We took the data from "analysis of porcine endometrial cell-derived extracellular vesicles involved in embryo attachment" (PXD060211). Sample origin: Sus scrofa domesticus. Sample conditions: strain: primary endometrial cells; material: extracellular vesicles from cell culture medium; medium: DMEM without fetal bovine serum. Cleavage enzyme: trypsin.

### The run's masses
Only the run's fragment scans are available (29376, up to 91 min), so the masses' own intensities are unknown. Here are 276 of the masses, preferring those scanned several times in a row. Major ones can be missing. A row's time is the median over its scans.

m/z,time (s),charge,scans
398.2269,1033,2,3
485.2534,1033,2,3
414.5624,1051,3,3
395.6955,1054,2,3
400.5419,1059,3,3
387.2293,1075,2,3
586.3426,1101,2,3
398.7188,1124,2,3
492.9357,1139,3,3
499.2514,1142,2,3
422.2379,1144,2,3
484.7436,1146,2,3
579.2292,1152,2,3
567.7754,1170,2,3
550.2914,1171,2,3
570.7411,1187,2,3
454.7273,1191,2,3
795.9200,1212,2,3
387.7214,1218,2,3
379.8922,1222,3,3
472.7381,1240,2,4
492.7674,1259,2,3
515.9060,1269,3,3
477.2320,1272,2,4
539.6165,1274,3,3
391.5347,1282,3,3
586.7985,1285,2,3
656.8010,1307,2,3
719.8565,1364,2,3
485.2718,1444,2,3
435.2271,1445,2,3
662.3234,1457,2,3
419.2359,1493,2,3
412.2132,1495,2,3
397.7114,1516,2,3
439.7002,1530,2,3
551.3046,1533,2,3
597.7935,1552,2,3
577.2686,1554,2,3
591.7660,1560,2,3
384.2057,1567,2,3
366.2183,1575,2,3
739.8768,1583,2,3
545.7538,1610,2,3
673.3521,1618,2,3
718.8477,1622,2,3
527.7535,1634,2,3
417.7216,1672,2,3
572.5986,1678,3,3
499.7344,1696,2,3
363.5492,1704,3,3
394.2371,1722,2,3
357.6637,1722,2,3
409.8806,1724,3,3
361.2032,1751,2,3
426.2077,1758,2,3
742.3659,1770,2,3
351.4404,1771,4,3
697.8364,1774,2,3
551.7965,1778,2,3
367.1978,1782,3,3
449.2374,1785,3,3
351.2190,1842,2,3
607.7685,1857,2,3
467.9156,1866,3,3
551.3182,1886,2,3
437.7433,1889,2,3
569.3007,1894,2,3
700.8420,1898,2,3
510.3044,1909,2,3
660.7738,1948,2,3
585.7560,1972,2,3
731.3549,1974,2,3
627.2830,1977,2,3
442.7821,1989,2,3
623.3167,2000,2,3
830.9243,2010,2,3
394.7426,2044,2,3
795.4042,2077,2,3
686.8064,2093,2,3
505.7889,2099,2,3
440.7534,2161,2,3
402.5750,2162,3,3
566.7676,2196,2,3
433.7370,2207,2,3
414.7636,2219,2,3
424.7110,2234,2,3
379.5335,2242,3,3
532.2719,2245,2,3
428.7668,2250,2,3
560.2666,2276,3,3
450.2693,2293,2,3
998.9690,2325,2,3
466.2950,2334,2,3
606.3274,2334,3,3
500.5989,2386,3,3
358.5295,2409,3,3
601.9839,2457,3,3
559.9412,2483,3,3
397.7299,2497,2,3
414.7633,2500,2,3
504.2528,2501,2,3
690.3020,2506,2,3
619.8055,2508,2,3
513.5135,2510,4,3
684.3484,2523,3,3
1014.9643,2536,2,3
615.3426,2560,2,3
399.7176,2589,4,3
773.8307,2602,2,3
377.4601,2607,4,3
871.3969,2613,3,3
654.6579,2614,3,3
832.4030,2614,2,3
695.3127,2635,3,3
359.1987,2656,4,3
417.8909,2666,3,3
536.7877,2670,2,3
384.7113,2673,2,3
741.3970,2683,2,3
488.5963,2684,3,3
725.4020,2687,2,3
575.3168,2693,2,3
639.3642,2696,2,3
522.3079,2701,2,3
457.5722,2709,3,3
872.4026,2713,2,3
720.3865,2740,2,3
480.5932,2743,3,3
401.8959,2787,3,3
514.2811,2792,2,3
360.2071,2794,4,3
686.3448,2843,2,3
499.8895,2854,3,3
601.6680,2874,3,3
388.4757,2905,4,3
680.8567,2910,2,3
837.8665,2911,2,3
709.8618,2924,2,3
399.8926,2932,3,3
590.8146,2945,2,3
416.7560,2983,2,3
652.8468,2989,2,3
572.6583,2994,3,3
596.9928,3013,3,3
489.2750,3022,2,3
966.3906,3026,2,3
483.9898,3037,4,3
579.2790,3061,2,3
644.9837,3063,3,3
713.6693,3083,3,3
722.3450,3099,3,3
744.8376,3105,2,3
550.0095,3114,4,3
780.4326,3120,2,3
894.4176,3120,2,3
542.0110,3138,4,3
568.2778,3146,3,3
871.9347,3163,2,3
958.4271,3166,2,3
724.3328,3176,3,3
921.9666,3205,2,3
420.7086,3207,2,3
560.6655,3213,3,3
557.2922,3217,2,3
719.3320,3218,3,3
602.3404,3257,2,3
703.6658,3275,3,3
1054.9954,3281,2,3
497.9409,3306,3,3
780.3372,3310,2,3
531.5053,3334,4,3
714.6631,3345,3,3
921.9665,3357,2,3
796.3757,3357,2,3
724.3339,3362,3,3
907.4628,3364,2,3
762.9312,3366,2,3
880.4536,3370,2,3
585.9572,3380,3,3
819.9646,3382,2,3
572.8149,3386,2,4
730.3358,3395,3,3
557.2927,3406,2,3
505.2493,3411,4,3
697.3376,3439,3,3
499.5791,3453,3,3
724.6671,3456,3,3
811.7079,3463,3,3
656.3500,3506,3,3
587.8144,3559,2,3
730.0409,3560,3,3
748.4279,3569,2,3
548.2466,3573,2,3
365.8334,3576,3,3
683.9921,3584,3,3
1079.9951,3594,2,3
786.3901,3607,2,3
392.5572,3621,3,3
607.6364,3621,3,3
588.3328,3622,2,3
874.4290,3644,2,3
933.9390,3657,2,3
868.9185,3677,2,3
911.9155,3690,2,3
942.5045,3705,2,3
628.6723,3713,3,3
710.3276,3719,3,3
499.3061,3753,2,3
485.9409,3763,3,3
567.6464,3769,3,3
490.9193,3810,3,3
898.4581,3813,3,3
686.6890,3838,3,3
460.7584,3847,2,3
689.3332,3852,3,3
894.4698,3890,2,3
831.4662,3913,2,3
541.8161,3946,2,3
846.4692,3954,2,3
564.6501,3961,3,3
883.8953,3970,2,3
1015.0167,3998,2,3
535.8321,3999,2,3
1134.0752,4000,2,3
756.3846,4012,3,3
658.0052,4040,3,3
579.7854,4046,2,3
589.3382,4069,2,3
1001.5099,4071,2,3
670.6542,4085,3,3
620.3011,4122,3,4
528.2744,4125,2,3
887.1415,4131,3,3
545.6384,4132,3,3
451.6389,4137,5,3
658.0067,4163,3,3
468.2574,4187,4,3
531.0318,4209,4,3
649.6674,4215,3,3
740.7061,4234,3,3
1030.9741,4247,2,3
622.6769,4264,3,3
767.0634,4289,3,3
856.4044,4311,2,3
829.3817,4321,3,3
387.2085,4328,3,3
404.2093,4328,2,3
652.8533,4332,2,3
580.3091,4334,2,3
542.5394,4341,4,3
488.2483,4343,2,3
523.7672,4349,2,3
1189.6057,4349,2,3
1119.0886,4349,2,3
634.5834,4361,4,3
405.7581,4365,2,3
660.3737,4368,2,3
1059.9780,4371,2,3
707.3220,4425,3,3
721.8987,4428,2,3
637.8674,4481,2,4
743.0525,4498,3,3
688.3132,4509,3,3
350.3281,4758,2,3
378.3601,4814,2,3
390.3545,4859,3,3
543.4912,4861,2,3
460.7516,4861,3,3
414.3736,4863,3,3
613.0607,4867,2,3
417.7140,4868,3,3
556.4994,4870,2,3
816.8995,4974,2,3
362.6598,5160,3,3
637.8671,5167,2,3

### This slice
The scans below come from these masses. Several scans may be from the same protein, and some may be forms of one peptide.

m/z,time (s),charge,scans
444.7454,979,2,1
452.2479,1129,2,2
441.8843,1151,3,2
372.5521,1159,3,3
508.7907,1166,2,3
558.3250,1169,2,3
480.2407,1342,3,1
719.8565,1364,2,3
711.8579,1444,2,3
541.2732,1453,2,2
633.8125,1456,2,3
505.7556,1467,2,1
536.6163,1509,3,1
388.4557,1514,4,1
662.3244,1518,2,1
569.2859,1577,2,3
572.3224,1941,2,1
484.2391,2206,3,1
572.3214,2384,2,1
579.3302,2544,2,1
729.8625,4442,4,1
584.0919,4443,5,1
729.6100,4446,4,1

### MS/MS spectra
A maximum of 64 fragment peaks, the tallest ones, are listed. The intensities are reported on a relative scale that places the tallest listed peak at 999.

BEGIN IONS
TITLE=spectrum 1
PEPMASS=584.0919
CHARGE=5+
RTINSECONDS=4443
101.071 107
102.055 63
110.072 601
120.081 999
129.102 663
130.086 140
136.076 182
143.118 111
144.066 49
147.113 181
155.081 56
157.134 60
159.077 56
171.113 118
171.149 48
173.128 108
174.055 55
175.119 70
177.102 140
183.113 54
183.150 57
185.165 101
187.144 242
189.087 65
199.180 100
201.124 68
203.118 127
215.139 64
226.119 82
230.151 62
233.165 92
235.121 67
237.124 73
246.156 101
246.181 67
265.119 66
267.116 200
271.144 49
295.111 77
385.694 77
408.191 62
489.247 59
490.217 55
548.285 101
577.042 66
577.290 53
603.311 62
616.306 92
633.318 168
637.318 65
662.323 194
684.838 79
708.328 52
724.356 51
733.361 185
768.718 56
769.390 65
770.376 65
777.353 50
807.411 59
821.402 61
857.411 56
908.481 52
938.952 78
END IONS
Best hit: M(ox)FLGFPTTKTYFPHFNLSHGSDQVK at M+1 - confident
From: Hemoglobin subunit alpha (HBA, P01965) (or a close relative)
Marked peaks: 101.07 -> Imm-Q; 110.07 -> Imm-H; 120.08 -> Imm-F; 129.10 -> y1-H2O; 130.09 -> y1-NH3; 136.08 -> Imm-Y; 143.12 -> internal LG-CO; 147.11 -> y1; 171.11 -> internal LG; 173.13 -> internal LS-CO; 183.11 -> internal LS-H2O; 201.12 -> internal LS; 230.15 -> internal TK; 235.12 -> internal PH; 237.12 -> internal TY-CO; 246.18 -> y2; 265.12 -> internal TY; 267.12 -> a2; 295.11 -> b2; 385.69 -> y7++; 408.19 -> b3; 489.25 -> y13+++; 548.29 -> b5-CH4SO; 616.31 -> y11++; 633.32 -> y6; 684.84 -> y12++; 724.36 -> y13-H2O++; 733.36 -> y13++; 768.72 -> y20+++; 770.38 -> y7; 857.41 -> y8; 938.95 -> y16++

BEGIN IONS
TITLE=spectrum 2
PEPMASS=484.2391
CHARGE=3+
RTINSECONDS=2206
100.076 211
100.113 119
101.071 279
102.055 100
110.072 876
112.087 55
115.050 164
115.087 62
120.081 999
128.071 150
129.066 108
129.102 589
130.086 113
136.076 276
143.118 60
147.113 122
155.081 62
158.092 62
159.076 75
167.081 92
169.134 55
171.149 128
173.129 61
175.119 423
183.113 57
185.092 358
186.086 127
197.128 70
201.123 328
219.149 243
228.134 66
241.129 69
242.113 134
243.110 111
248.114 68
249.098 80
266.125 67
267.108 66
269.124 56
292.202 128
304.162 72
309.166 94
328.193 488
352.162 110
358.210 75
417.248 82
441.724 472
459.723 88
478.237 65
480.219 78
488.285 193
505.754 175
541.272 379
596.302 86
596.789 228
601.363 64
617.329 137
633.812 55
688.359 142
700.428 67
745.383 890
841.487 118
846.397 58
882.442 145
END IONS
Best hit: (fo)-VGGQAGAHGAEALER - likely
From: Hemoglobin subunit alpha (HBA, P01965) (or a close relative), if the peptide is right
Marked peaks: 100.08 -> a1; 101.07 -> Imm-Q; 102.06 -> Imm-E; 110.07 -> Imm-H; 112.09 -> Imm-R-NH3; 115.05 -> internal GG; 128.07 -> b1; 129.07 -> internal AG; 158.09 -> y1-NH3; 167.08 -> b2-H2O; 175.12 -> y1; 185.09 -> b2; 186.09 -> internal GQ; 242.11 -> b3; 243.11 -> internal GGQ; 266.13 -> internal GAH; 304.16 -> y2; 309.17 -> y5++; 352.16 -> b4-H2O; 417.25 -> y3; 441.72 -> y8++; 478.24 -> precursor-H2O+++; 480.22 -> b6-H2O; 488.29 -> y4; 505.75 -> y10++; 541.27 -> y11++; 596.30 -> y12-H2O++; 596.79 -> y12-NH3++; 617.33 -> y5; 633.81 -> y13++; 688.36 -> y6; 745.38 -> y7; 882.44 -> y8

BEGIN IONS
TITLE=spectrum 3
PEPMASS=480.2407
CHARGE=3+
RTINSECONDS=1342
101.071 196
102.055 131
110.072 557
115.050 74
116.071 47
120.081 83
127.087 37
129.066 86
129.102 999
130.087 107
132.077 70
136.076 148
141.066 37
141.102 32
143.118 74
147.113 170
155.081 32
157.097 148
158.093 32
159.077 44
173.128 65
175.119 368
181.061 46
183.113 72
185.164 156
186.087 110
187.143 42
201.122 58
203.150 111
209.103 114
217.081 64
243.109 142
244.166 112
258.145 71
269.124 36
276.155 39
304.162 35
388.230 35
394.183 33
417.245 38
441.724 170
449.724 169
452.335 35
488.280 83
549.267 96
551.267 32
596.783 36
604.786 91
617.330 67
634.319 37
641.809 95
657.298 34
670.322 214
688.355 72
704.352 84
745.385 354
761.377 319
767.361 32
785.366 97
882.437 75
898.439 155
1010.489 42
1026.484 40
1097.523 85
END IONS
Best hit: VGGQAGAH(ox)GAEALER - likely
From: Hemoglobin subunit alpha (HBA, P01965) (or a close relative), if the peptide is right
Marked peaks: 101.07 -> Imm-Q; 102.06 -> Imm-E; 110.07 -> Imm-H; 115.05 -> internal GG; 129.07 -> internal AG; 129.10 -> a2; 157.10 -> b2; 158.09 -> y1-NH3; 175.12 -> y1; 186.09 -> internal GQ; 243.11 -> internal GGQ; 304.16 -> y2; 417.25 -> y3; 449.72 -> y8++; 488.28 -> y4; 549.27 -> y11++; 604.79 -> y12-NH3++; 617.33 -> y5; 641.81 -> y13++; 670.32 -> y14++; 688.36 -> y6; 745.39 -> y7; 898.44 -> y8; 1026.48 -> y10; 1097.52 -> y11

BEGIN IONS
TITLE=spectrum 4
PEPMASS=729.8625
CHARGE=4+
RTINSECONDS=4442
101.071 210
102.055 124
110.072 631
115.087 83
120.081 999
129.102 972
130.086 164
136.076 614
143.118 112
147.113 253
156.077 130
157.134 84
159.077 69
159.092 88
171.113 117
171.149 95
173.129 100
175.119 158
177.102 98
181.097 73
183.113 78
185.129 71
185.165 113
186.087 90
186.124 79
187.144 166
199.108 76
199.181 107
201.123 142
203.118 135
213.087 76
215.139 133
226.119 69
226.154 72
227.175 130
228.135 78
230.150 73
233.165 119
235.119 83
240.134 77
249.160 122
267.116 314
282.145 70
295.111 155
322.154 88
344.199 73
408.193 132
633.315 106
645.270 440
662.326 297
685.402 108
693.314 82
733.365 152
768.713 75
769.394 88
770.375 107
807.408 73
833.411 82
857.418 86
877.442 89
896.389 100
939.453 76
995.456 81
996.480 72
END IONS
Best hit: M(ox)FLGFPTTKTYFPHFNLSHGSDQVK at M+1 - probable
From: Hemoglobin subunit alpha (HBA, P01965) (or a close relative)
Marked peaks: 101.07 -> Imm-Q; 110.07 -> Imm-H; 120.08 -> Imm-F; 129.10 -> y1-H2O; 130.09 -> y1-NH3; 136.08 -> Imm-Y; 147.11 -> y1; 267.12 -> a2; 295.11 -> b2; 408.19 -> b3; 633.32 -> y6; 733.37 -> y13++; 768.71 -> y20+++; 770.38 -> y7; 857.42 -> y8

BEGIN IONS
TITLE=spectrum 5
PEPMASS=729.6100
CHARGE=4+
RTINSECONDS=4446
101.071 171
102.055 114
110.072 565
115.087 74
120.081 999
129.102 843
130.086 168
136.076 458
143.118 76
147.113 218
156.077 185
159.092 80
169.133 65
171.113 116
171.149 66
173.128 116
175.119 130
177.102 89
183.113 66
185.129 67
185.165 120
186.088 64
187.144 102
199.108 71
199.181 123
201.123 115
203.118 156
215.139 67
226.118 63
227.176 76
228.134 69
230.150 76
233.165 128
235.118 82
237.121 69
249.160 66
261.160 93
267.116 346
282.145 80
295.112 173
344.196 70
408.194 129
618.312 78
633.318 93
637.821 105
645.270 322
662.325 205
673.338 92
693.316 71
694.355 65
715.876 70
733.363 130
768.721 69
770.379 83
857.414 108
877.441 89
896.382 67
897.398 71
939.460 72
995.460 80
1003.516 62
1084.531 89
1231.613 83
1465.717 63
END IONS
Best hit: M(ox)FLGFPTTKTYFPHFNLSHGSDQVK - probable
From: Hemoglobin subunit alpha (HBA, P01965) (or a close relative)
Marked peaks: 101.07 -> Imm-Q; 110.07 -> Imm-H; 120.08 -> Imm-F; 129.10 -> y1-H2O; 130.09 -> y1-NH3; 136.08 -> Imm-Y; 143.12 -> internal LG-CO; 147.11 -> y1; 171.11 -> internal LG; 173.13 -> internal LS-CO; 183.11 -> internal LS-H2O; 199.11 -> internal PT; 201.12 -> internal LS; 228.13 -> internal NL; 230.15 -> internal TK; 233.17 -> internal FL-CO; 235.12 -> internal PH; 261.16 -> internal FL; 267.12 -> a2; 295.11 -> b2; 344.20 -> b3-CH4SO; 408.19 -> b3; 633.32 -> y6; 733.36 -> y13++; 768.72 -> y20+++; 770.38 -> y7; 857.41 -> y8; 1084.53 -> y10; 1231.61 -> y11; 1465.72 -> y13

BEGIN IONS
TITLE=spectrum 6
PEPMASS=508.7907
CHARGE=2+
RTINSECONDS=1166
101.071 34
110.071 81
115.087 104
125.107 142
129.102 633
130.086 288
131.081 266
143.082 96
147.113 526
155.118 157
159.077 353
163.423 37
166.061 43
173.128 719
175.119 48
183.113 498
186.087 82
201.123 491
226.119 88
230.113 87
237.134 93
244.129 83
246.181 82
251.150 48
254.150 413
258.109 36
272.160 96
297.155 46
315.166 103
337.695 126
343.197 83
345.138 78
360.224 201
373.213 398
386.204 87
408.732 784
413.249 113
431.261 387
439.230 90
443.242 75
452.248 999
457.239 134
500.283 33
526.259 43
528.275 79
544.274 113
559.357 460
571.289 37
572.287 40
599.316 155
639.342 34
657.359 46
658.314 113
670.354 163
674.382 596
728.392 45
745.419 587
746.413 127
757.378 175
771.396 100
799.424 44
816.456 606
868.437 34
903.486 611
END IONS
Best hit: LSAADKANVK - confident
From: Hemoglobin subunit alpha (HBA, P01965) (or a close relative)
Marked peaks: 115.09 -> internal AA-CO; 129.10 -> y1-H2O; 130.09 -> y1-NH3; 131.08 -> internal SA-CO; 143.08 -> internal AA; 147.11 -> y1; 159.08 -> internal SA; 173.13 -> a2; 183.11 -> b2-H2O; 186.09 -> internal AN; 201.12 -> b2; 230.11 -> internal SAA; 244.13 -> internal DK; 246.18 -> y2; 254.15 -> b3-H2O; 258.11 -> internal AAD; 272.16 -> b3; 315.17 -> internal ADK; 337.70 -> y6++; 343.20 -> b4; 345.14 -> internal SAAD; 360.22 -> y3; 373.21 -> y7++; 386.20 -> b8++; 408.73 -> y8++; 413.25 -> y4-H2O; 431.26 -> y4; 443.24 -> y9-H2O++; 452.25 -> y9++; 559.36 -> y5; 639.34 -> b7-H2O; 657.36 -> b7; 674.38 -> y6; 728.39 -> y7-NH3; 745.42 -> y7; 771.40 -> b8; 799.42 -> y8-NH3; 816.46 -> y8; 903.49 -> y9

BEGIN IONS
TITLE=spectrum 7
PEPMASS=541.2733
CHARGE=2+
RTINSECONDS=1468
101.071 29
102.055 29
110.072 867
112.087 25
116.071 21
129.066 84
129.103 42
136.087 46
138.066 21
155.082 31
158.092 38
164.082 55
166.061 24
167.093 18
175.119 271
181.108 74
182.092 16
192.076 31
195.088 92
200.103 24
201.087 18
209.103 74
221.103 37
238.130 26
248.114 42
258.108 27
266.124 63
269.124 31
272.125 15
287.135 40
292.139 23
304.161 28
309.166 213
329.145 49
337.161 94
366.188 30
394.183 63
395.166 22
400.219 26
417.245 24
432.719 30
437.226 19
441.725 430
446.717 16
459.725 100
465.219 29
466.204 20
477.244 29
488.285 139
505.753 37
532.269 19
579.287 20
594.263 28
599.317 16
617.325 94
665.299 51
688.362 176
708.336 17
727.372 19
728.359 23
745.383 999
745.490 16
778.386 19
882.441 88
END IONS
Best hit: AGAHGAEALER - confident
From: Hemoglobin subunit alpha (HBA, P01965) (or a close relative)
Marked peaks: 101.07 -> a2; 102.06 -> Imm-E; 110.07 -> Imm-H; 112.09 -> Imm-R-NH3; 129.07 -> b2; 158.09 -> y1-NH3; 167.09 -> internal HG-CO; 175.12 -> y1; 181.11 -> internal AH-CO; 182.09 -> b3-H2O; 195.09 -> internal HG; 200.10 -> b3; 201.09 -> internal AE; 209.10 -> internal AH; 258.11 -> internal GAE; 266.12 -> internal GAH; 272.13 -> internal AEA; 287.14 -> y2-NH3; 304.16 -> y2; 309.17 -> y5++; 329.15 -> internal GAEA; 337.16 -> b4; 366.19 -> a5; 394.18 -> b5; 395.17 -> internal HGAE; 400.22 -> y3-NH3; 417.25 -> y3; 432.72 -> y8-H2O++; 437.23 -> a6; 441.73 -> y8++; 465.22 -> b6; 477.24 -> y9++; 488.29 -> y4; 505.75 -> y10++; 532.27 -> precursor-H2O++; 594.26 -> b7; 599.32 -> y5-H2O; 617.33 -> y5; 665.30 -> b8; 688.36 -> y6; 727.37 -> y7-H2O; 728.36 -> y7-NH3; 745.38 -> y7; 778.39 -> b9; 882.44 -> y8

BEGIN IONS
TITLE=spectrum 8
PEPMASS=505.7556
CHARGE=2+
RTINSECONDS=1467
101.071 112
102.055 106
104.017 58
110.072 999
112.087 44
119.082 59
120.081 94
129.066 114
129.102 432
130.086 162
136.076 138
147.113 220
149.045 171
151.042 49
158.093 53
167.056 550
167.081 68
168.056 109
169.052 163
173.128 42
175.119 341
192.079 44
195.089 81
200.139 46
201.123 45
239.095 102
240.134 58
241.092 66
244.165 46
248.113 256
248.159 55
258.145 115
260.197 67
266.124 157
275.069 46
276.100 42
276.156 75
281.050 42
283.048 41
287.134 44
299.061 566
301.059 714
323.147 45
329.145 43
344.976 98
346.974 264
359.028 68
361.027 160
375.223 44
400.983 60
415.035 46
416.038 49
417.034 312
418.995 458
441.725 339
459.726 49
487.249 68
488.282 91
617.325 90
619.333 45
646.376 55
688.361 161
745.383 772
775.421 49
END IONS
Compared with scan 7, the neutral mass is about 71.04 Da lighter. Shared peaks include scan 7's y1, y4, y5, y6, y7 and y8++. Moved by the same mass: scan 7's b3 to 129.07 (b2 here), b4 to 266.12 (b3 here), b5 to 323.15 (b4 here).
Best hit: GAHGAEALER - confident
From: Hemoglobin subunit alpha (HBA, P01965) (or a close relative)
Marked peaks: 101.07 -> a2; 102.06 -> Imm-E; 110.07 -> Imm-H; 112.09 -> Imm-R-NH3; 129.07 -> b2; 158.09 -> y1-NH3; 175.12 -> y1; 248.11 -> b3-H2O; 266.12 -> b3; 287.13 -> y2-NH3; 323.15 -> b4; 329.15 -> internal GAEA; 441.73 -> y8++; 488.28 -> y4; 617.33 -> y5; 688.36 -> y6; 745.38 -> y7

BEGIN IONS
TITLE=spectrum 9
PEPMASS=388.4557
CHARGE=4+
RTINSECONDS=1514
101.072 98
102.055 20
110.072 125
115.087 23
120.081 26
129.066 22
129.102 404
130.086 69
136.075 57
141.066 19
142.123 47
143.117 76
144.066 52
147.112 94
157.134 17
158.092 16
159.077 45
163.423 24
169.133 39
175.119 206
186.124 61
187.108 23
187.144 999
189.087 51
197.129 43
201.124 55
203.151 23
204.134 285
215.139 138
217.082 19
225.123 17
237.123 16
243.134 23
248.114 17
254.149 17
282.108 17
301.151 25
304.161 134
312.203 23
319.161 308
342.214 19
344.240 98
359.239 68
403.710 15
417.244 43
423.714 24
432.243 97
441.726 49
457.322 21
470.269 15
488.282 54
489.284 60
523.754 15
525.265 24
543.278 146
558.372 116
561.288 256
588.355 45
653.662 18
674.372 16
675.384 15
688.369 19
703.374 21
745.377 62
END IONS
Compared with scan 7, the neutral mass is about 469.26 Da heavier. Shared peaks include that scan's y1, y2, y3, y4, y6, y7 and y8++.
Best hit: KVGGQAGAHGAEALER - confident
From: Hemoglobin subunit alpha (HBA, P01965) (or a close relative)
Marked peaks: 101.07 -> Imm-Q; 102.06 -> Imm-E; 110.07 -> Imm-H; 158.09 -> y1-NH3; 175.12 -> y1; 304.16 -> y2; 342.21 -> b4; 403.71 -> b9++; 417.24 -> y3; 423.71 -> b10-NH3++; 441.73 -> y8++; 470.27 -> b5; 488.28 -> y4; 523.75 -> b12-NH3++; 688.37 -> y6; 745.38 -> y7

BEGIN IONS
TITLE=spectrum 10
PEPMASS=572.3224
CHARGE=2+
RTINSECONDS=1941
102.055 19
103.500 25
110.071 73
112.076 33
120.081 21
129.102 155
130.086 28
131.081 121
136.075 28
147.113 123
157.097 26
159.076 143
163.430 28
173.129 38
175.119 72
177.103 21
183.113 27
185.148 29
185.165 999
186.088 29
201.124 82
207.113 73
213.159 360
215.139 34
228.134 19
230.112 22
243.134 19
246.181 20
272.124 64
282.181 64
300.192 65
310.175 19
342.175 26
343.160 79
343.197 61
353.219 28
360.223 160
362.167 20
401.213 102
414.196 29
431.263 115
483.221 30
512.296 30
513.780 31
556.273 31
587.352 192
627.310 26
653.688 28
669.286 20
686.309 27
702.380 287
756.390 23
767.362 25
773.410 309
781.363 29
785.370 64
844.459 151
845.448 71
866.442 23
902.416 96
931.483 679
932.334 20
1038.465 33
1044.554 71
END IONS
Against scan 6, this peptide measures about 127.06 Da heavier. The peaks in common include scan 6's y1, y2, y3 and y4.
Best hit: VLSAADK(fo)ANVK - probable
From: Hemoglobin subunit alpha (HBA, P01965) (or a close relative)
Marked peaks: 129.10 -> y1-H2O; 130.09 -> y1-NH3; 131.08 -> internal SA-CO; 147.11 -> y1; 159.08 -> internal SA; 173.13 -> internal LS-CO; 183.11 -> internal LS-H2O; 185.17 -> a2; 186.09 -> internal AN; 201.12 -> internal LS; 213.16 -> b2; 228.13 -> internal K(fo)A; 230.11 -> internal SAA; 246.18 -> y2; 272.12 -> internal DK(fo); 282.18 -> b3-H2O; 300.19 -> b3; 342.18 -> internal K(fo)AN; 343.16 -> internal ADK(fo); 343.20 -> y3-NH3; 353.22 -> b4-H2O; 360.22 -> y3; 414.20 -> internal AADK(fo); 431.26 -> y4; 513.78 -> y10-H2O++; 587.35 -> y5; 702.38 -> y6; 756.39 -> y7-NH3; 773.41 -> y7; 844.46 -> y8; 931.48 -> y9; 1044.55 -> y10

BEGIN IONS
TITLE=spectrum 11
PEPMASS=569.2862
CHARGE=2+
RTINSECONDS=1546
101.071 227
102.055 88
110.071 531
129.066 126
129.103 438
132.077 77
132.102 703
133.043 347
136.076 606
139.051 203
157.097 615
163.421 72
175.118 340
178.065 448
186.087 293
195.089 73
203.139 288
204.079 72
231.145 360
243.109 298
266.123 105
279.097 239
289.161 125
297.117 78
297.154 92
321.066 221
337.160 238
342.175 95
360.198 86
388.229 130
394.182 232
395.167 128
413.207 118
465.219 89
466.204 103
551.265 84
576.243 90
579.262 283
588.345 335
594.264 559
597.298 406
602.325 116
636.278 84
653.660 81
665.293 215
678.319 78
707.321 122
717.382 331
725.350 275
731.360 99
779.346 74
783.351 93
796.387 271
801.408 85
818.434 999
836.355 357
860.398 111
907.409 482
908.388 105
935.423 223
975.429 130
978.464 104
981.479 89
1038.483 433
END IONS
Best hit: VGGQAGAHGAEAL - confident
From: Hemoglobin subunit alpha (HBA, P01965) (or a close relative)
Marked peaks: 101.07 -> Imm-Q; 102.06 -> Imm-E; 110.07 -> Imm-H; 129.10 -> a2; 132.10 -> y1; 157.10 -> b2; 203.14 -> y2; 243.11 -> internal GGQ; 266.12 -> internal GAH; 337.16 -> internal AGAH; 342.18 -> b4; 395.17 -> internal HGAE; 413.21 -> b5; 597.30 -> y6; 678.32 -> b8; 725.35 -> y8; 796.39 -> y9; 907.41 -> y10-NH3; 935.42 -> b11; 981.48 -> y11; 1038.48 -> y12

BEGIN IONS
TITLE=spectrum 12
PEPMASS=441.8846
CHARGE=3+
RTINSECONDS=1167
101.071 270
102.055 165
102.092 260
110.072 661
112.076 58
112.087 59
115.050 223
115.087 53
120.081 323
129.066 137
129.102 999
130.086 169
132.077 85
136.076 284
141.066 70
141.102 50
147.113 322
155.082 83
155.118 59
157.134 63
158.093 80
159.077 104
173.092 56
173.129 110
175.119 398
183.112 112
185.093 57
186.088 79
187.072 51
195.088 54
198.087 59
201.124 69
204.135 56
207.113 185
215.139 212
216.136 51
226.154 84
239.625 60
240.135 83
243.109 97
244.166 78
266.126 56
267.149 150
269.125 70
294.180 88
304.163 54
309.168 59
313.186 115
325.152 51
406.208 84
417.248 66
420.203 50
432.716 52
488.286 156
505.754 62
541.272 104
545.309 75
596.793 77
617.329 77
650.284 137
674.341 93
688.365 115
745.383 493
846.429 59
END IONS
Relative to scan 9, this peptide measures about 227.16 Da lighter. Shared peaks include scan 9's y1, y2, y3, y4, y6 and y7. Moved by the same mass: that scan's b4 to 115.05 (b2 here), b5 to 243.11 (b3 here).
Best hit: GGQAGAHGAEALER - confident
From: Hemoglobin subunit alpha (HBA, P01965) (or a close relative)
Marked peaks: 101.07 -> Imm-Q; 102.06 -> Imm-E; 110.07 -> Imm-H; 112.09 -> Imm-R-NH3; 115.05 -> b2; 158.09 -> y1-NH3; 175.12 -> y1; 243.11 -> b3; 266.13 -> internal GAH; 304.16 -> y2; 309.17 -> y5++; 417.25 -> y3; 432.72 -> y8-H2O++; 488.29 -> y4; 505.75 -> y10++; 541.27 -> y11++; 596.79 -> y12-NH3++; 617.33 -> y5; 688.37 -> y6; 745.38 -> y7

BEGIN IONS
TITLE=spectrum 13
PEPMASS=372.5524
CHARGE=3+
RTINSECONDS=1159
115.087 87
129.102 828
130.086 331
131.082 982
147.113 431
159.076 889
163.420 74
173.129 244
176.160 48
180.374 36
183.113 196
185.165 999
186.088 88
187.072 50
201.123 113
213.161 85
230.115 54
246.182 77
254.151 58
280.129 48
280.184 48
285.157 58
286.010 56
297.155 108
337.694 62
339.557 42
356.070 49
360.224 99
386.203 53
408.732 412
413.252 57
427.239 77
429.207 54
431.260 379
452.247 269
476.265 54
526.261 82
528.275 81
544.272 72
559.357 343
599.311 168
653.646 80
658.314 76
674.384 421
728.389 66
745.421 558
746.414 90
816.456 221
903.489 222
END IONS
Against scan 10, this peptide measures about 27.99 Da lighter. The peaks in common include scan 10's b2, y1, y2, y3 and y4. Shifted by that mass: scan 10's y5 to 559.36, y6 to 674.38, y7 to 745.42, y8 to 816.46, y9 to 903.49.
Best hit: VLSAADKANVK - confident
From: Hemoglobin subunit alpha (HBA, P01965) (or a close relative)
Marked peaks: 129.10 -> y1-H2O; 130.09 -> y1-NH3; 131.08 -> internal SA-CO; 147.11 -> y1; 159.08 -> internal SA; 173.13 -> internal LS-CO; 183.11 -> internal LS-H2O; 185.17 -> a2; 186.09 -> internal AN; 187.07 -> internal AD; 201.12 -> internal LS; 213.16 -> b2; 230.12 -> internal SAA; 246.18 -> y2; 280.18 -> y5++; 285.16 -> internal ANV; 337.69 -> y6++; 360.22 -> y3; 386.20 -> internal AADK; 408.73 -> y8++; 413.25 -> y4-H2O; 429.21 -> internal DKAN; 431.26 -> y4; 452.25 -> y9++; 476.27 -> b10-H2O++; 559.36 -> y5; 674.38 -> y6; 728.39 -> y7-NH3; 745.42 -> y7; 816.46 -> y8; 903.49 -> y9

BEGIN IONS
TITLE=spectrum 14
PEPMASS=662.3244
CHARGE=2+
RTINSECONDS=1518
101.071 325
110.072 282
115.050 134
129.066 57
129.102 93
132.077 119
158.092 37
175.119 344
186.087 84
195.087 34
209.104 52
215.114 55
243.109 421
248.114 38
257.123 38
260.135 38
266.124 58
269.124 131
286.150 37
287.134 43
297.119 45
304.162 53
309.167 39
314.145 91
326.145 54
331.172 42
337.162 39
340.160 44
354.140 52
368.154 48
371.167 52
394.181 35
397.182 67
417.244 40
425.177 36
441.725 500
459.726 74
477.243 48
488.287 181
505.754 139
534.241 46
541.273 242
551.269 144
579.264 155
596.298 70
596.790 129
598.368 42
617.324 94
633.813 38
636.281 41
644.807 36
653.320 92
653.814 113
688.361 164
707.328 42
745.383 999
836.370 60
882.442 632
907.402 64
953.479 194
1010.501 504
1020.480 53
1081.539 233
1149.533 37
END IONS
Same neutral mass as scan 12, in a different charge state, but 6 min later. Recurring here: that scan's y2, y3, y4, y5, y6, y7, y10++ and y11++.
Best hit: GGQAGAHGAEALER - confident
From: Hemoglobin subunit alpha (HBA, P01965) (or a close relative)
Marked peaks: 101.07 -> Imm-Q; 110.07 -> Imm-H; 115.05 -> b2; 129.07 -> internal AG; 158.09 -> y1-NH3; 175.12 -> y1; 186.09 -> internal GQ; 195.09 -> internal HG; 209.10 -> internal AH; 215.11 -> a3; 243.11 -> b3; 257.12 -> internal GQA; 266.12 -> internal GAH; 286.15 -> y2-H2O; 287.13 -> y2-NH3; 297.12 -> b4-NH3; 304.16 -> y2; 314.15 -> b4; 337.16 -> internal AGAH; 354.14 -> b5-NH3; 371.17 -> b5; 417.24 -> y3; 425.18 -> b6-NH3; 441.73 -> y8++; 477.24 -> y9++; 488.29 -> y4; 505.75 -> y10++; 541.27 -> y11++; 551.27 -> a7; 579.26 -> b7; 596.30 -> y12-H2O++; 596.79 -> y12-NH3++; 617.32 -> y5; 633.81 -> y13++; 636.28 -> b8; 653.32 -> precursor-H2O++; 653.81 -> precursor-NH3++; 688.36 -> y6; 707.33 -> b9; 745.38 -> y7; 836.37 -> b10; 882.44 -> y8; 907.40 -> b11; 953.48 -> y9; 1010.50 -> y10; 1020.48 -> b12; 1081.54 -> y11; 1149.53 -> b13

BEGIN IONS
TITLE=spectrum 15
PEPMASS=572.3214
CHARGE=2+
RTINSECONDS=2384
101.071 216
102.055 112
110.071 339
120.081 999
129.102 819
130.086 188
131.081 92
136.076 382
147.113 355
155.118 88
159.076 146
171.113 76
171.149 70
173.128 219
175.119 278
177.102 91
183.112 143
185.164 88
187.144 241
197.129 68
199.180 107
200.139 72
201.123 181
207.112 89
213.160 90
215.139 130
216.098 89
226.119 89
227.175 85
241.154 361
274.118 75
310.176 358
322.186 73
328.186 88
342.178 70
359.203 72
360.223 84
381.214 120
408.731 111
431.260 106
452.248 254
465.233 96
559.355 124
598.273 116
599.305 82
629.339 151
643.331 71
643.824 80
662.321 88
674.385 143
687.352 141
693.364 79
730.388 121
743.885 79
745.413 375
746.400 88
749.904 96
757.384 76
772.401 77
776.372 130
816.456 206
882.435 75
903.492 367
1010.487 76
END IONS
Same precursor as scan 10, but 7 min later. A modification may sit on another residue here, which would move the fragments between the two sites. Recurring here: scan 10's y1, y3 and y4.
Best hit: (fo)-VLSAADKANVK - probable
From: Hemoglobin subunit alpha (HBA, P01965) (or a close relative)
Marked peaks: 129.10 -> y1-H2O; 130.09 -> y1-NH3; 147.11 -> y1; 213.16 -> a2; 241.15 -> b2; 310.18 -> b3-H2O; 328.19 -> b3; 360.22 -> y3; 381.21 -> b4-H2O; 408.73 -> y8++; 431.26 -> y4; 452.25 -> y9++; 559.36 -> y5; 674.39 -> y6; 745.41 -> y7; 816.46 -> y8; 903.49 -> y9

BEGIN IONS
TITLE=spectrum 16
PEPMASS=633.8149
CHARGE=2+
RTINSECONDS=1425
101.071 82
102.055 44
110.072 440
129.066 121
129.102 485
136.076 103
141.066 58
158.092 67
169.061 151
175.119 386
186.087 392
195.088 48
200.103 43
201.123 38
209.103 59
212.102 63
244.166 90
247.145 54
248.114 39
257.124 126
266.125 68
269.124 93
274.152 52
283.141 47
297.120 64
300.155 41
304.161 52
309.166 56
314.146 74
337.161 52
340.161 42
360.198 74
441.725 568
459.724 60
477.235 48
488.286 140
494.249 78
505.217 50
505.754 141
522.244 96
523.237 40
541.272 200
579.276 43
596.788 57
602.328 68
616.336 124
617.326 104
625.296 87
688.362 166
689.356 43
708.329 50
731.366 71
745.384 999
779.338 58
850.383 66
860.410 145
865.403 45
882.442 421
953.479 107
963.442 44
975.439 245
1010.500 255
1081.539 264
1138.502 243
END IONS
Compared with scan 12, this peptide measures about 57.02 Da lighter. Recurring here: scan 12's y1, y2, y4, y5, y6, y7, y10++ and y11++. Shifted by that mass: that scan's b3 to 186.09 (b2 here).
Best hit: GQAGAHGAEALER - confident
From: Hemoglobin subunit alpha (HBA, P01965) (or a close relative)
Marked peaks: 101.07 -> Imm-Q; 102.06 -> Imm-E; 110.07 -> Imm-H; 129.07 -> internal AG; 158.09 -> a2; 169.06 -> b2-NH3; 175.12 -> y1; 186.09 -> b2; 195.09 -> internal HG; 200.10 -> internal QA; 209.10 -> internal AH; 257.12 -> b3; 266.13 -> internal GAH; 297.12 -> b4-NH3; 304.16 -> y2; 314.15 -> b4; 337.16 -> internal AGAH; 441.73 -> y8++; 488.29 -> y4; 494.25 -> a6; 505.22 -> b6-NH3; 505.75 -> y10++; 522.24 -> b6; 541.27 -> y11++; 596.79 -> y12-NH3++; 617.33 -> y5; 625.30 -> precursor-NH3++; 688.36 -> y6; 745.38 -> y7; 779.34 -> b9; 850.38 -> b10; 882.44 -> y8; 953.48 -> y9; 1010.50 -> y10; 1081.54 -> y11

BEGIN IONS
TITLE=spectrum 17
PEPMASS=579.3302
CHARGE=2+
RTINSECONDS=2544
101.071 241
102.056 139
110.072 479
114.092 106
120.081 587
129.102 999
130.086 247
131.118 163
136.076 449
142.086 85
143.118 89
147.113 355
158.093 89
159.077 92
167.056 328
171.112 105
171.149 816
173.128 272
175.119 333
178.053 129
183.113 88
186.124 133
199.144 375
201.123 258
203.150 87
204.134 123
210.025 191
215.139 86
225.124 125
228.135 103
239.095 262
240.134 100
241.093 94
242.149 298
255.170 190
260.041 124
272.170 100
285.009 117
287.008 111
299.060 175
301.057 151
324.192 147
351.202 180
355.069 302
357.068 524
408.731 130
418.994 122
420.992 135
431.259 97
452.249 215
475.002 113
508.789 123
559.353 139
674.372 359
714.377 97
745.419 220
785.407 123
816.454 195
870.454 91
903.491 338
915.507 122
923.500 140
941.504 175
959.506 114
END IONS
Relative to scan 13, the neutral mass is about 42.01 Da heavier. Recurring here: that scan's y4, y5, y6, y7, y8, y8++, y9 and y9++. Shifted by that mass: that scan's b2 to 255.17.
Best hit: (ac)-VLSAADKANVK - confident
From: Hemoglobin subunit alpha (HBA, P01965) (or a close relative)
Marked peaks: 114.09 -> a1; 129.10 -> y1-H2O; 130.09 -> y1-NH3; 142.09 -> b1; 147.11 -> y1; 255.17 -> b2; 324.19 -> b3-H2O; 408.73 -> y8++; 431.26 -> y4; 452.25 -> y9++; 508.79 -> y10++; 559.35 -> y5; 674.37 -> y6; 745.42 -> y7; 816.45 -> y8; 903.49 -> y9

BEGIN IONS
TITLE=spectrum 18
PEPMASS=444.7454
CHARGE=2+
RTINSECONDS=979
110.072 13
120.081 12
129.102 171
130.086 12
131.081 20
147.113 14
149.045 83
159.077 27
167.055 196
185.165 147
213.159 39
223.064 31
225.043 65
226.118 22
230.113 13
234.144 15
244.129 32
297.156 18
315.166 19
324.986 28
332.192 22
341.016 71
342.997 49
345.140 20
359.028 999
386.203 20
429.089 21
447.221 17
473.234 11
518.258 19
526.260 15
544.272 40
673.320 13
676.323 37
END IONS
Compared with scan 13, this peptide measures about 227.16 Da lighter. Shared peaks include scan 13's b2. Moved by the same mass: scan 13's y5 to 332.19 (y3 here), y6 to 447.22 (y4 here), y7 to 518.26 (y5 here), y9 to 676.32 (y7 here).
Best hit: VLSAADKAN - likely
From: Hemoglobin subunit alpha (HBA, P01965) (or a close relative), if the peptide is right
Marked peaks: 185.17 -> a2; 213.16 -> b2; 315.17 -> y3-NH3; 332.19 -> y3; 386.20 -> y8-H2O++; 447.22 -> y4; 518.26 -> y5; 676.32 -> y7

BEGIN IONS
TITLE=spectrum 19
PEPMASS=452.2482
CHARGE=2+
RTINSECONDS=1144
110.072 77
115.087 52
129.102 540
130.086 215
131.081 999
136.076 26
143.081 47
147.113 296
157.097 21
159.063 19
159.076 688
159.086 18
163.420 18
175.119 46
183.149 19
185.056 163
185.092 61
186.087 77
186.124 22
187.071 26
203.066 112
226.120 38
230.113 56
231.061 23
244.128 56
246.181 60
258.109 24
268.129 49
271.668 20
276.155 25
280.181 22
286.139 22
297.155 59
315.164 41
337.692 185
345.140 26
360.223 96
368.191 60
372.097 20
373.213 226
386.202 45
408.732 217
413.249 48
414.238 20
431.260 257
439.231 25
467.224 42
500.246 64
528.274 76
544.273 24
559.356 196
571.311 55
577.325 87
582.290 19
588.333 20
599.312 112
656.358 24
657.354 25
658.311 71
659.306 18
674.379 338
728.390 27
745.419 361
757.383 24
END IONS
Compared with scan 6, the neutral mass is about 113.09 Da lighter. The peaks in common include that scan's y3, y4, y5, y6, y6++, y7, y7++ and y8++. Moved by the same mass: that scan's b3 to 159.08 (b2 here), b4 to 230.11 (b3 here), b7 to 544.27 (b6 here), b8 to 658.31 (b7 here).
Best hit: SAADKANVK - confident
From: Hemoglobin subunit alpha (HBA, P01965) (or a close relative)
Marked peaks: 115.09 -> internal AA-CO; 129.10 -> y1-H2O; 130.09 -> y1-NH3; 131.08 -> a2; 143.08 -> internal AA; 147.11 -> y1; 159.08 -> b2; 186.09 -> internal AN; 187.07 -> internal AD; 230.11 -> b3; 244.13 -> internal DK; 246.18 -> y2; 258.11 -> internal AAD; 271.67 -> y5-NH3++; 280.18 -> y5++; 315.16 -> internal ADK; 337.69 -> y6++; 345.14 -> b4; 360.22 -> y3; 373.21 -> y7++; 386.20 -> internal AADK; 408.73 -> y8++; 413.25 -> y4-H2O; 414.24 -> y4-NH3; 431.26 -> y4; 544.27 -> b6; 559.36 -> y5; 657.35 -> y6-NH3; 658.31 -> b7; 674.38 -> y6; 728.39 -> y7-NH3; 745.42 -> y7; 757.38 -> b8

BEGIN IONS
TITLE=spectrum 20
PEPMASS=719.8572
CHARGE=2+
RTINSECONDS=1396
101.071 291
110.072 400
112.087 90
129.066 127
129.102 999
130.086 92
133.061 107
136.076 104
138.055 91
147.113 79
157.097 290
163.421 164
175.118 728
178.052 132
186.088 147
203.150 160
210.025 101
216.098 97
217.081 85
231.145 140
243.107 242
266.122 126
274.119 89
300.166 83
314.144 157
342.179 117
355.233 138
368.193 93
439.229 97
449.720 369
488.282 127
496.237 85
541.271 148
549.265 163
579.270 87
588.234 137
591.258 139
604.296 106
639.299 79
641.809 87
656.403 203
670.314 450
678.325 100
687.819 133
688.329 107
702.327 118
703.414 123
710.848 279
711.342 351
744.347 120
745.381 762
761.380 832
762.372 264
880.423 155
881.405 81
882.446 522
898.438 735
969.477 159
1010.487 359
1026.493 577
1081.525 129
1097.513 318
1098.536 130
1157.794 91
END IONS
Against scan 9, the neutral mass is about 112.09 Da lighter. The peaks in common include that scan's y1, y4 and y7.
Best hit: VGGQAGAH(ox)GAEALER - possible
From: Hemoglobin subunit alpha (HBA, P01965) (or a close relative), if the peptide is right
Marked peaks: 101.07 -> Imm-Q; 110.07 -> Imm-H; 112.09 -> Imm-R-NH3; 129.07 -> internal AG; 129.10 -> a2; 157.10 -> b2; 175.12 -> y1; 186.09 -> internal GQ; 243.11 -> internal GGQ; 314.14 -> internal GGQA; 342.18 -> b4; 449.72 -> y8++; 488.28 -> y4; 541.27 -> b7; 549.27 -> y11++; 604.30 -> y12-H2O++; 641.81 -> y13++; 670.31 -> y14++; 710.85 -> precursor-H2O++; 711.34 -> precursor-NH3++; 745.38 -> y7; 880.42 -> y8-H2O; 881.41 -> y8-NH3; 898.44 -> y8; 969.48 -> y9; 1026.49 -> y10; 1097.51 -> y11

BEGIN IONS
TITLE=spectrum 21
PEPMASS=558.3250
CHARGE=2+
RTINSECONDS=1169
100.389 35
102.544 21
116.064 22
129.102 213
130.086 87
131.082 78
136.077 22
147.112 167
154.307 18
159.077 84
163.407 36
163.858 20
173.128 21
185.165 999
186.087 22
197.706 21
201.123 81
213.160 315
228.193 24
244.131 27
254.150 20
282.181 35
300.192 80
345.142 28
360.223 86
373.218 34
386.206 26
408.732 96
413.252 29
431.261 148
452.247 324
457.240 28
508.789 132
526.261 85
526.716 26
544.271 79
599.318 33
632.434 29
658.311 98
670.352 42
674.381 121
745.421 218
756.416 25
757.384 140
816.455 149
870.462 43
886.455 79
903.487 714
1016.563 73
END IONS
The same neutral mass as scan 13, at another charge and at about the same time. Recurring here: scan 13's y3, y4, y6, y7, y8, y8++, y9 and y9++.
Best hit: VLSAADKANVK - confident
From: Hemoglobin subunit alpha (HBA, P01965) (or a close relative)
Marked peaks: 129.10 -> y1-H2O; 130.09 -> y1-NH3; 131.08 -> internal SA-CO; 147.11 -> y1; 159.08 -> internal SA; 173.13 -> internal LS-CO; 185.17 -> a2; 186.09 -> internal AN; 201.12 -> internal LS; 213.16 -> b2; 244.13 -> internal DK; 282.18 -> b3-H2O; 300.19 -> b3; 345.14 -> internal SAAD; 360.22 -> y3; 373.22 -> y7++; 386.21 -> internal AADK; 408.73 -> y8++; 413.25 -> y4-H2O; 431.26 -> y4; 452.25 -> y9++; 508.79 -> y10++; 674.38 -> y6; 745.42 -> y7; 756.42 -> b8; 816.46 -> y8; 870.46 -> b9; 886.46 -> y9-NH3; 903.49 -> y9; 1016.56 -> y10

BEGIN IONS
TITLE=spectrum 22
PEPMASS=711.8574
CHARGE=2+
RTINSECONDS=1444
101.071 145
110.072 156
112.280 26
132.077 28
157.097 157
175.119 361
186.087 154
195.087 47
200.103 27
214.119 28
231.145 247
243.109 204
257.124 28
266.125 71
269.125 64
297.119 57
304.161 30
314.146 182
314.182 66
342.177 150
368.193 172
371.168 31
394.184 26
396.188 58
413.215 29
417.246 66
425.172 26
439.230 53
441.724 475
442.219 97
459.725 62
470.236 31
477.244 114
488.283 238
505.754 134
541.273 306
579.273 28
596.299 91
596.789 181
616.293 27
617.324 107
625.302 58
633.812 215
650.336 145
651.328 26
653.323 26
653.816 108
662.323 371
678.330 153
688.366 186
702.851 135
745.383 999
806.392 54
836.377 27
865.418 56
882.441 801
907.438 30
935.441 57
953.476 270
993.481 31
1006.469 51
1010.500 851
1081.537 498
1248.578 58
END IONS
Against scan 14, the neutral mass is about 99.07 Da heavier. Shared peaks include that scan's y8, y8++, y9, y9++, y10, y10++, y11 and y13++. Shifted by that mass: scan 14's b2 to 214.12 (b3 here), b3 to 342.18 (b4 here), b4 to 413.22 (b5 here), b5 to 470.24 (b6 here), b7 to 678.33 (b8 here).
Best hit: VGGQAGAHGAEALER - confident
From: Hemoglobin subunit alpha (HBA, P01965) (or a close relative)
Marked peaks: 101.07 -> Imm-Q; 110.07 -> Imm-H; 157.10 -> b2; 175.12 -> y1; 186.09 -> internal GQ; 195.09 -> internal HG; 200.10 -> internal QA; 214.12 -> b3; 243.11 -> internal GGQ; 257.12 -> internal GQA; 266.13 -> internal GAH; 304.16 -> y2; 314.15 -> internal GGQA; 314.18 -> a4; 342.18 -> b4; 396.19 -> b5-NH3; 413.22 -> b5; 417.25 -> y3; 441.72 -> y8++; 470.24 -> b6; 477.24 -> y9++; 488.28 -> y4; 505.75 -> y10++; 541.27 -> b7; 596.30 -> y12-H2O++; 596.79 -> y12-NH3++; 616.29 -> b14-NH3++; 617.32 -> y5; 625.30 -> y13-NH3++; 633.81 -> y13++; 650.34 -> a8; 653.32 -> y14-H2O++; 653.82 -> y14-NH3++; 662.32 -> y14++; 678.33 -> b8; 688.37 -> y6; 702.85 -> precursor-H2O++; 745.38 -> y7; 806.39 -> b10; 865.42 -> y8-NH3; 882.44 -> y8; 907.44 -> a11; 935.44 -> b11; 953.48 -> y9; 993.48 -> y10-NH3; 1006.47 -> b12; 1010.50 -> y10; 1081.54 -> y11

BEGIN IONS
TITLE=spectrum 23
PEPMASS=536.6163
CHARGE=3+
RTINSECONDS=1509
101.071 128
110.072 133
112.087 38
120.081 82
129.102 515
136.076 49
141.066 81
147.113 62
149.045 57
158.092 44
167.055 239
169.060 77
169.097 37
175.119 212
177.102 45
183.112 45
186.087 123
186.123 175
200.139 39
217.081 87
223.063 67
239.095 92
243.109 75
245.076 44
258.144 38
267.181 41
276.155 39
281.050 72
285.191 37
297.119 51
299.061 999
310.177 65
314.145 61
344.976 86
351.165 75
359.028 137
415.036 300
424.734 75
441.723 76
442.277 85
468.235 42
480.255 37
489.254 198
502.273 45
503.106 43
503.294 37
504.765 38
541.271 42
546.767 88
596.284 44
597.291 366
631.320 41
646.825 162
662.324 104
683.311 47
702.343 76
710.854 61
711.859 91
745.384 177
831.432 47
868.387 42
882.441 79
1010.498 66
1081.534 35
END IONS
Relative to scan 9, the neutral mass is about 57.03 Da heavier. Recurring here: scan 9's y1, y7 and y8++.
Best hit: GKVGGQAGAHGAEALER - probable
From: Hemoglobin subunit alpha (HBA, P01965) (or a close relative)
Marked peaks: 101.07 -> Imm-Q; 110.07 -> Imm-H; 112.09 -> Imm-R-NH3; 158.09 -> y1-NH3; 169.10 -> b2-NH3; 175.12 -> y1; 186.12 -> b2; 243.11 -> internal GGQ; 267.18 -> b3-H2O; 285.19 -> b3; 314.15 -> internal GGQA; 441.72 -> y8++; 468.24 -> y9-H2O++; 541.27 -> y11++; 662.32 -> y14++; 711.86 -> y15++; 745.38 -> y7; 882.44 -> y8; 1010.50 -> y10; 1081.53 -> y11

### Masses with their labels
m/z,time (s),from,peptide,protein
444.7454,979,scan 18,VLSAADKAN (uncertain),"HBA (or a close relative), if the peptide is right"
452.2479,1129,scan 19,SAADKANVK,HBA (or a close relative)
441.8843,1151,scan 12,GGQAGAHGAEALER,HBA (or a close relative)
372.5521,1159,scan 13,VLSAADKANVK,HBA (or a close relative)
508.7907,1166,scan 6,LSAADKANVK,HBA (or a close relative)
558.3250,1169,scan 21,VLSAADKANVK,HBA (or a close relative)
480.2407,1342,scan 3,VGGQAGAH(ox)GAEALER (uncertain),"HBA (or a close relative), if the peptide is right"
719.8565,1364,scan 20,VGGQAGAH(ox)GAEALER (uncertain),"HBA (or a close relative), if the peptide is right"
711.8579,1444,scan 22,VGGQAGAHGAEALER,HBA (or a close relative)
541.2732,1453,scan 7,AGAHGAEALER,HBA (or a close relative)
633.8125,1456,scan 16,GQAGAHGAEALER,HBA (or a close relative)
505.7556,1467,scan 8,GAHGAEALER,HBA (or a close relative)
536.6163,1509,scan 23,GKVGGQAGAHGAEALER,HBA (or a close relative)
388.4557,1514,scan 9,KVGGQAGAHGAEALER,HBA (or a close relative)
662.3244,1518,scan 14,GGQAGAHGAEALER,HBA (or a close relative)
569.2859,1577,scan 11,VGGQAGAHGAEAL,HBA (or a close relative)
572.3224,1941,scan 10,VLSAADK(fo)ANVK,HBA (or a close relative)
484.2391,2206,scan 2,(fo)-VGGQAGAHGAEALER (uncertain),"HBA (or a close relative), if the peptide is right"
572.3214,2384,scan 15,(fo)-VLSAADKANVK,HBA (or a close relative)
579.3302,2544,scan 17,(ac)-VLSAADKANVK,HBA (or a close relative)
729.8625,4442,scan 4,M(ox)FLGFPTTKTYFPHFNLSHGSDQVK at M+1,HBA (or a close relative)
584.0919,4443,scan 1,M(ox)FLGFPTTKTYFPHFNLSHGSDQVK at M+1,HBA (or a close relative)
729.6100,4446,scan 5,M(ox)FLGFPTTKTYFPHFNLSHGSDQVK,HBA (or a close relative)

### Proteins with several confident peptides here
- Scans 1, 4, 5, 6, 7, 8, 9, 10, 11, 12, 13, 14, 15, 16, 17, 19, 21, 22 and 23: 12 peptides of Hemoglobin subunit alpha (HBA, P01965). These scans cover residues 1-11 and 15-56 of its 141 residues. Scans 2, 3, 18 and 20 may belong here too.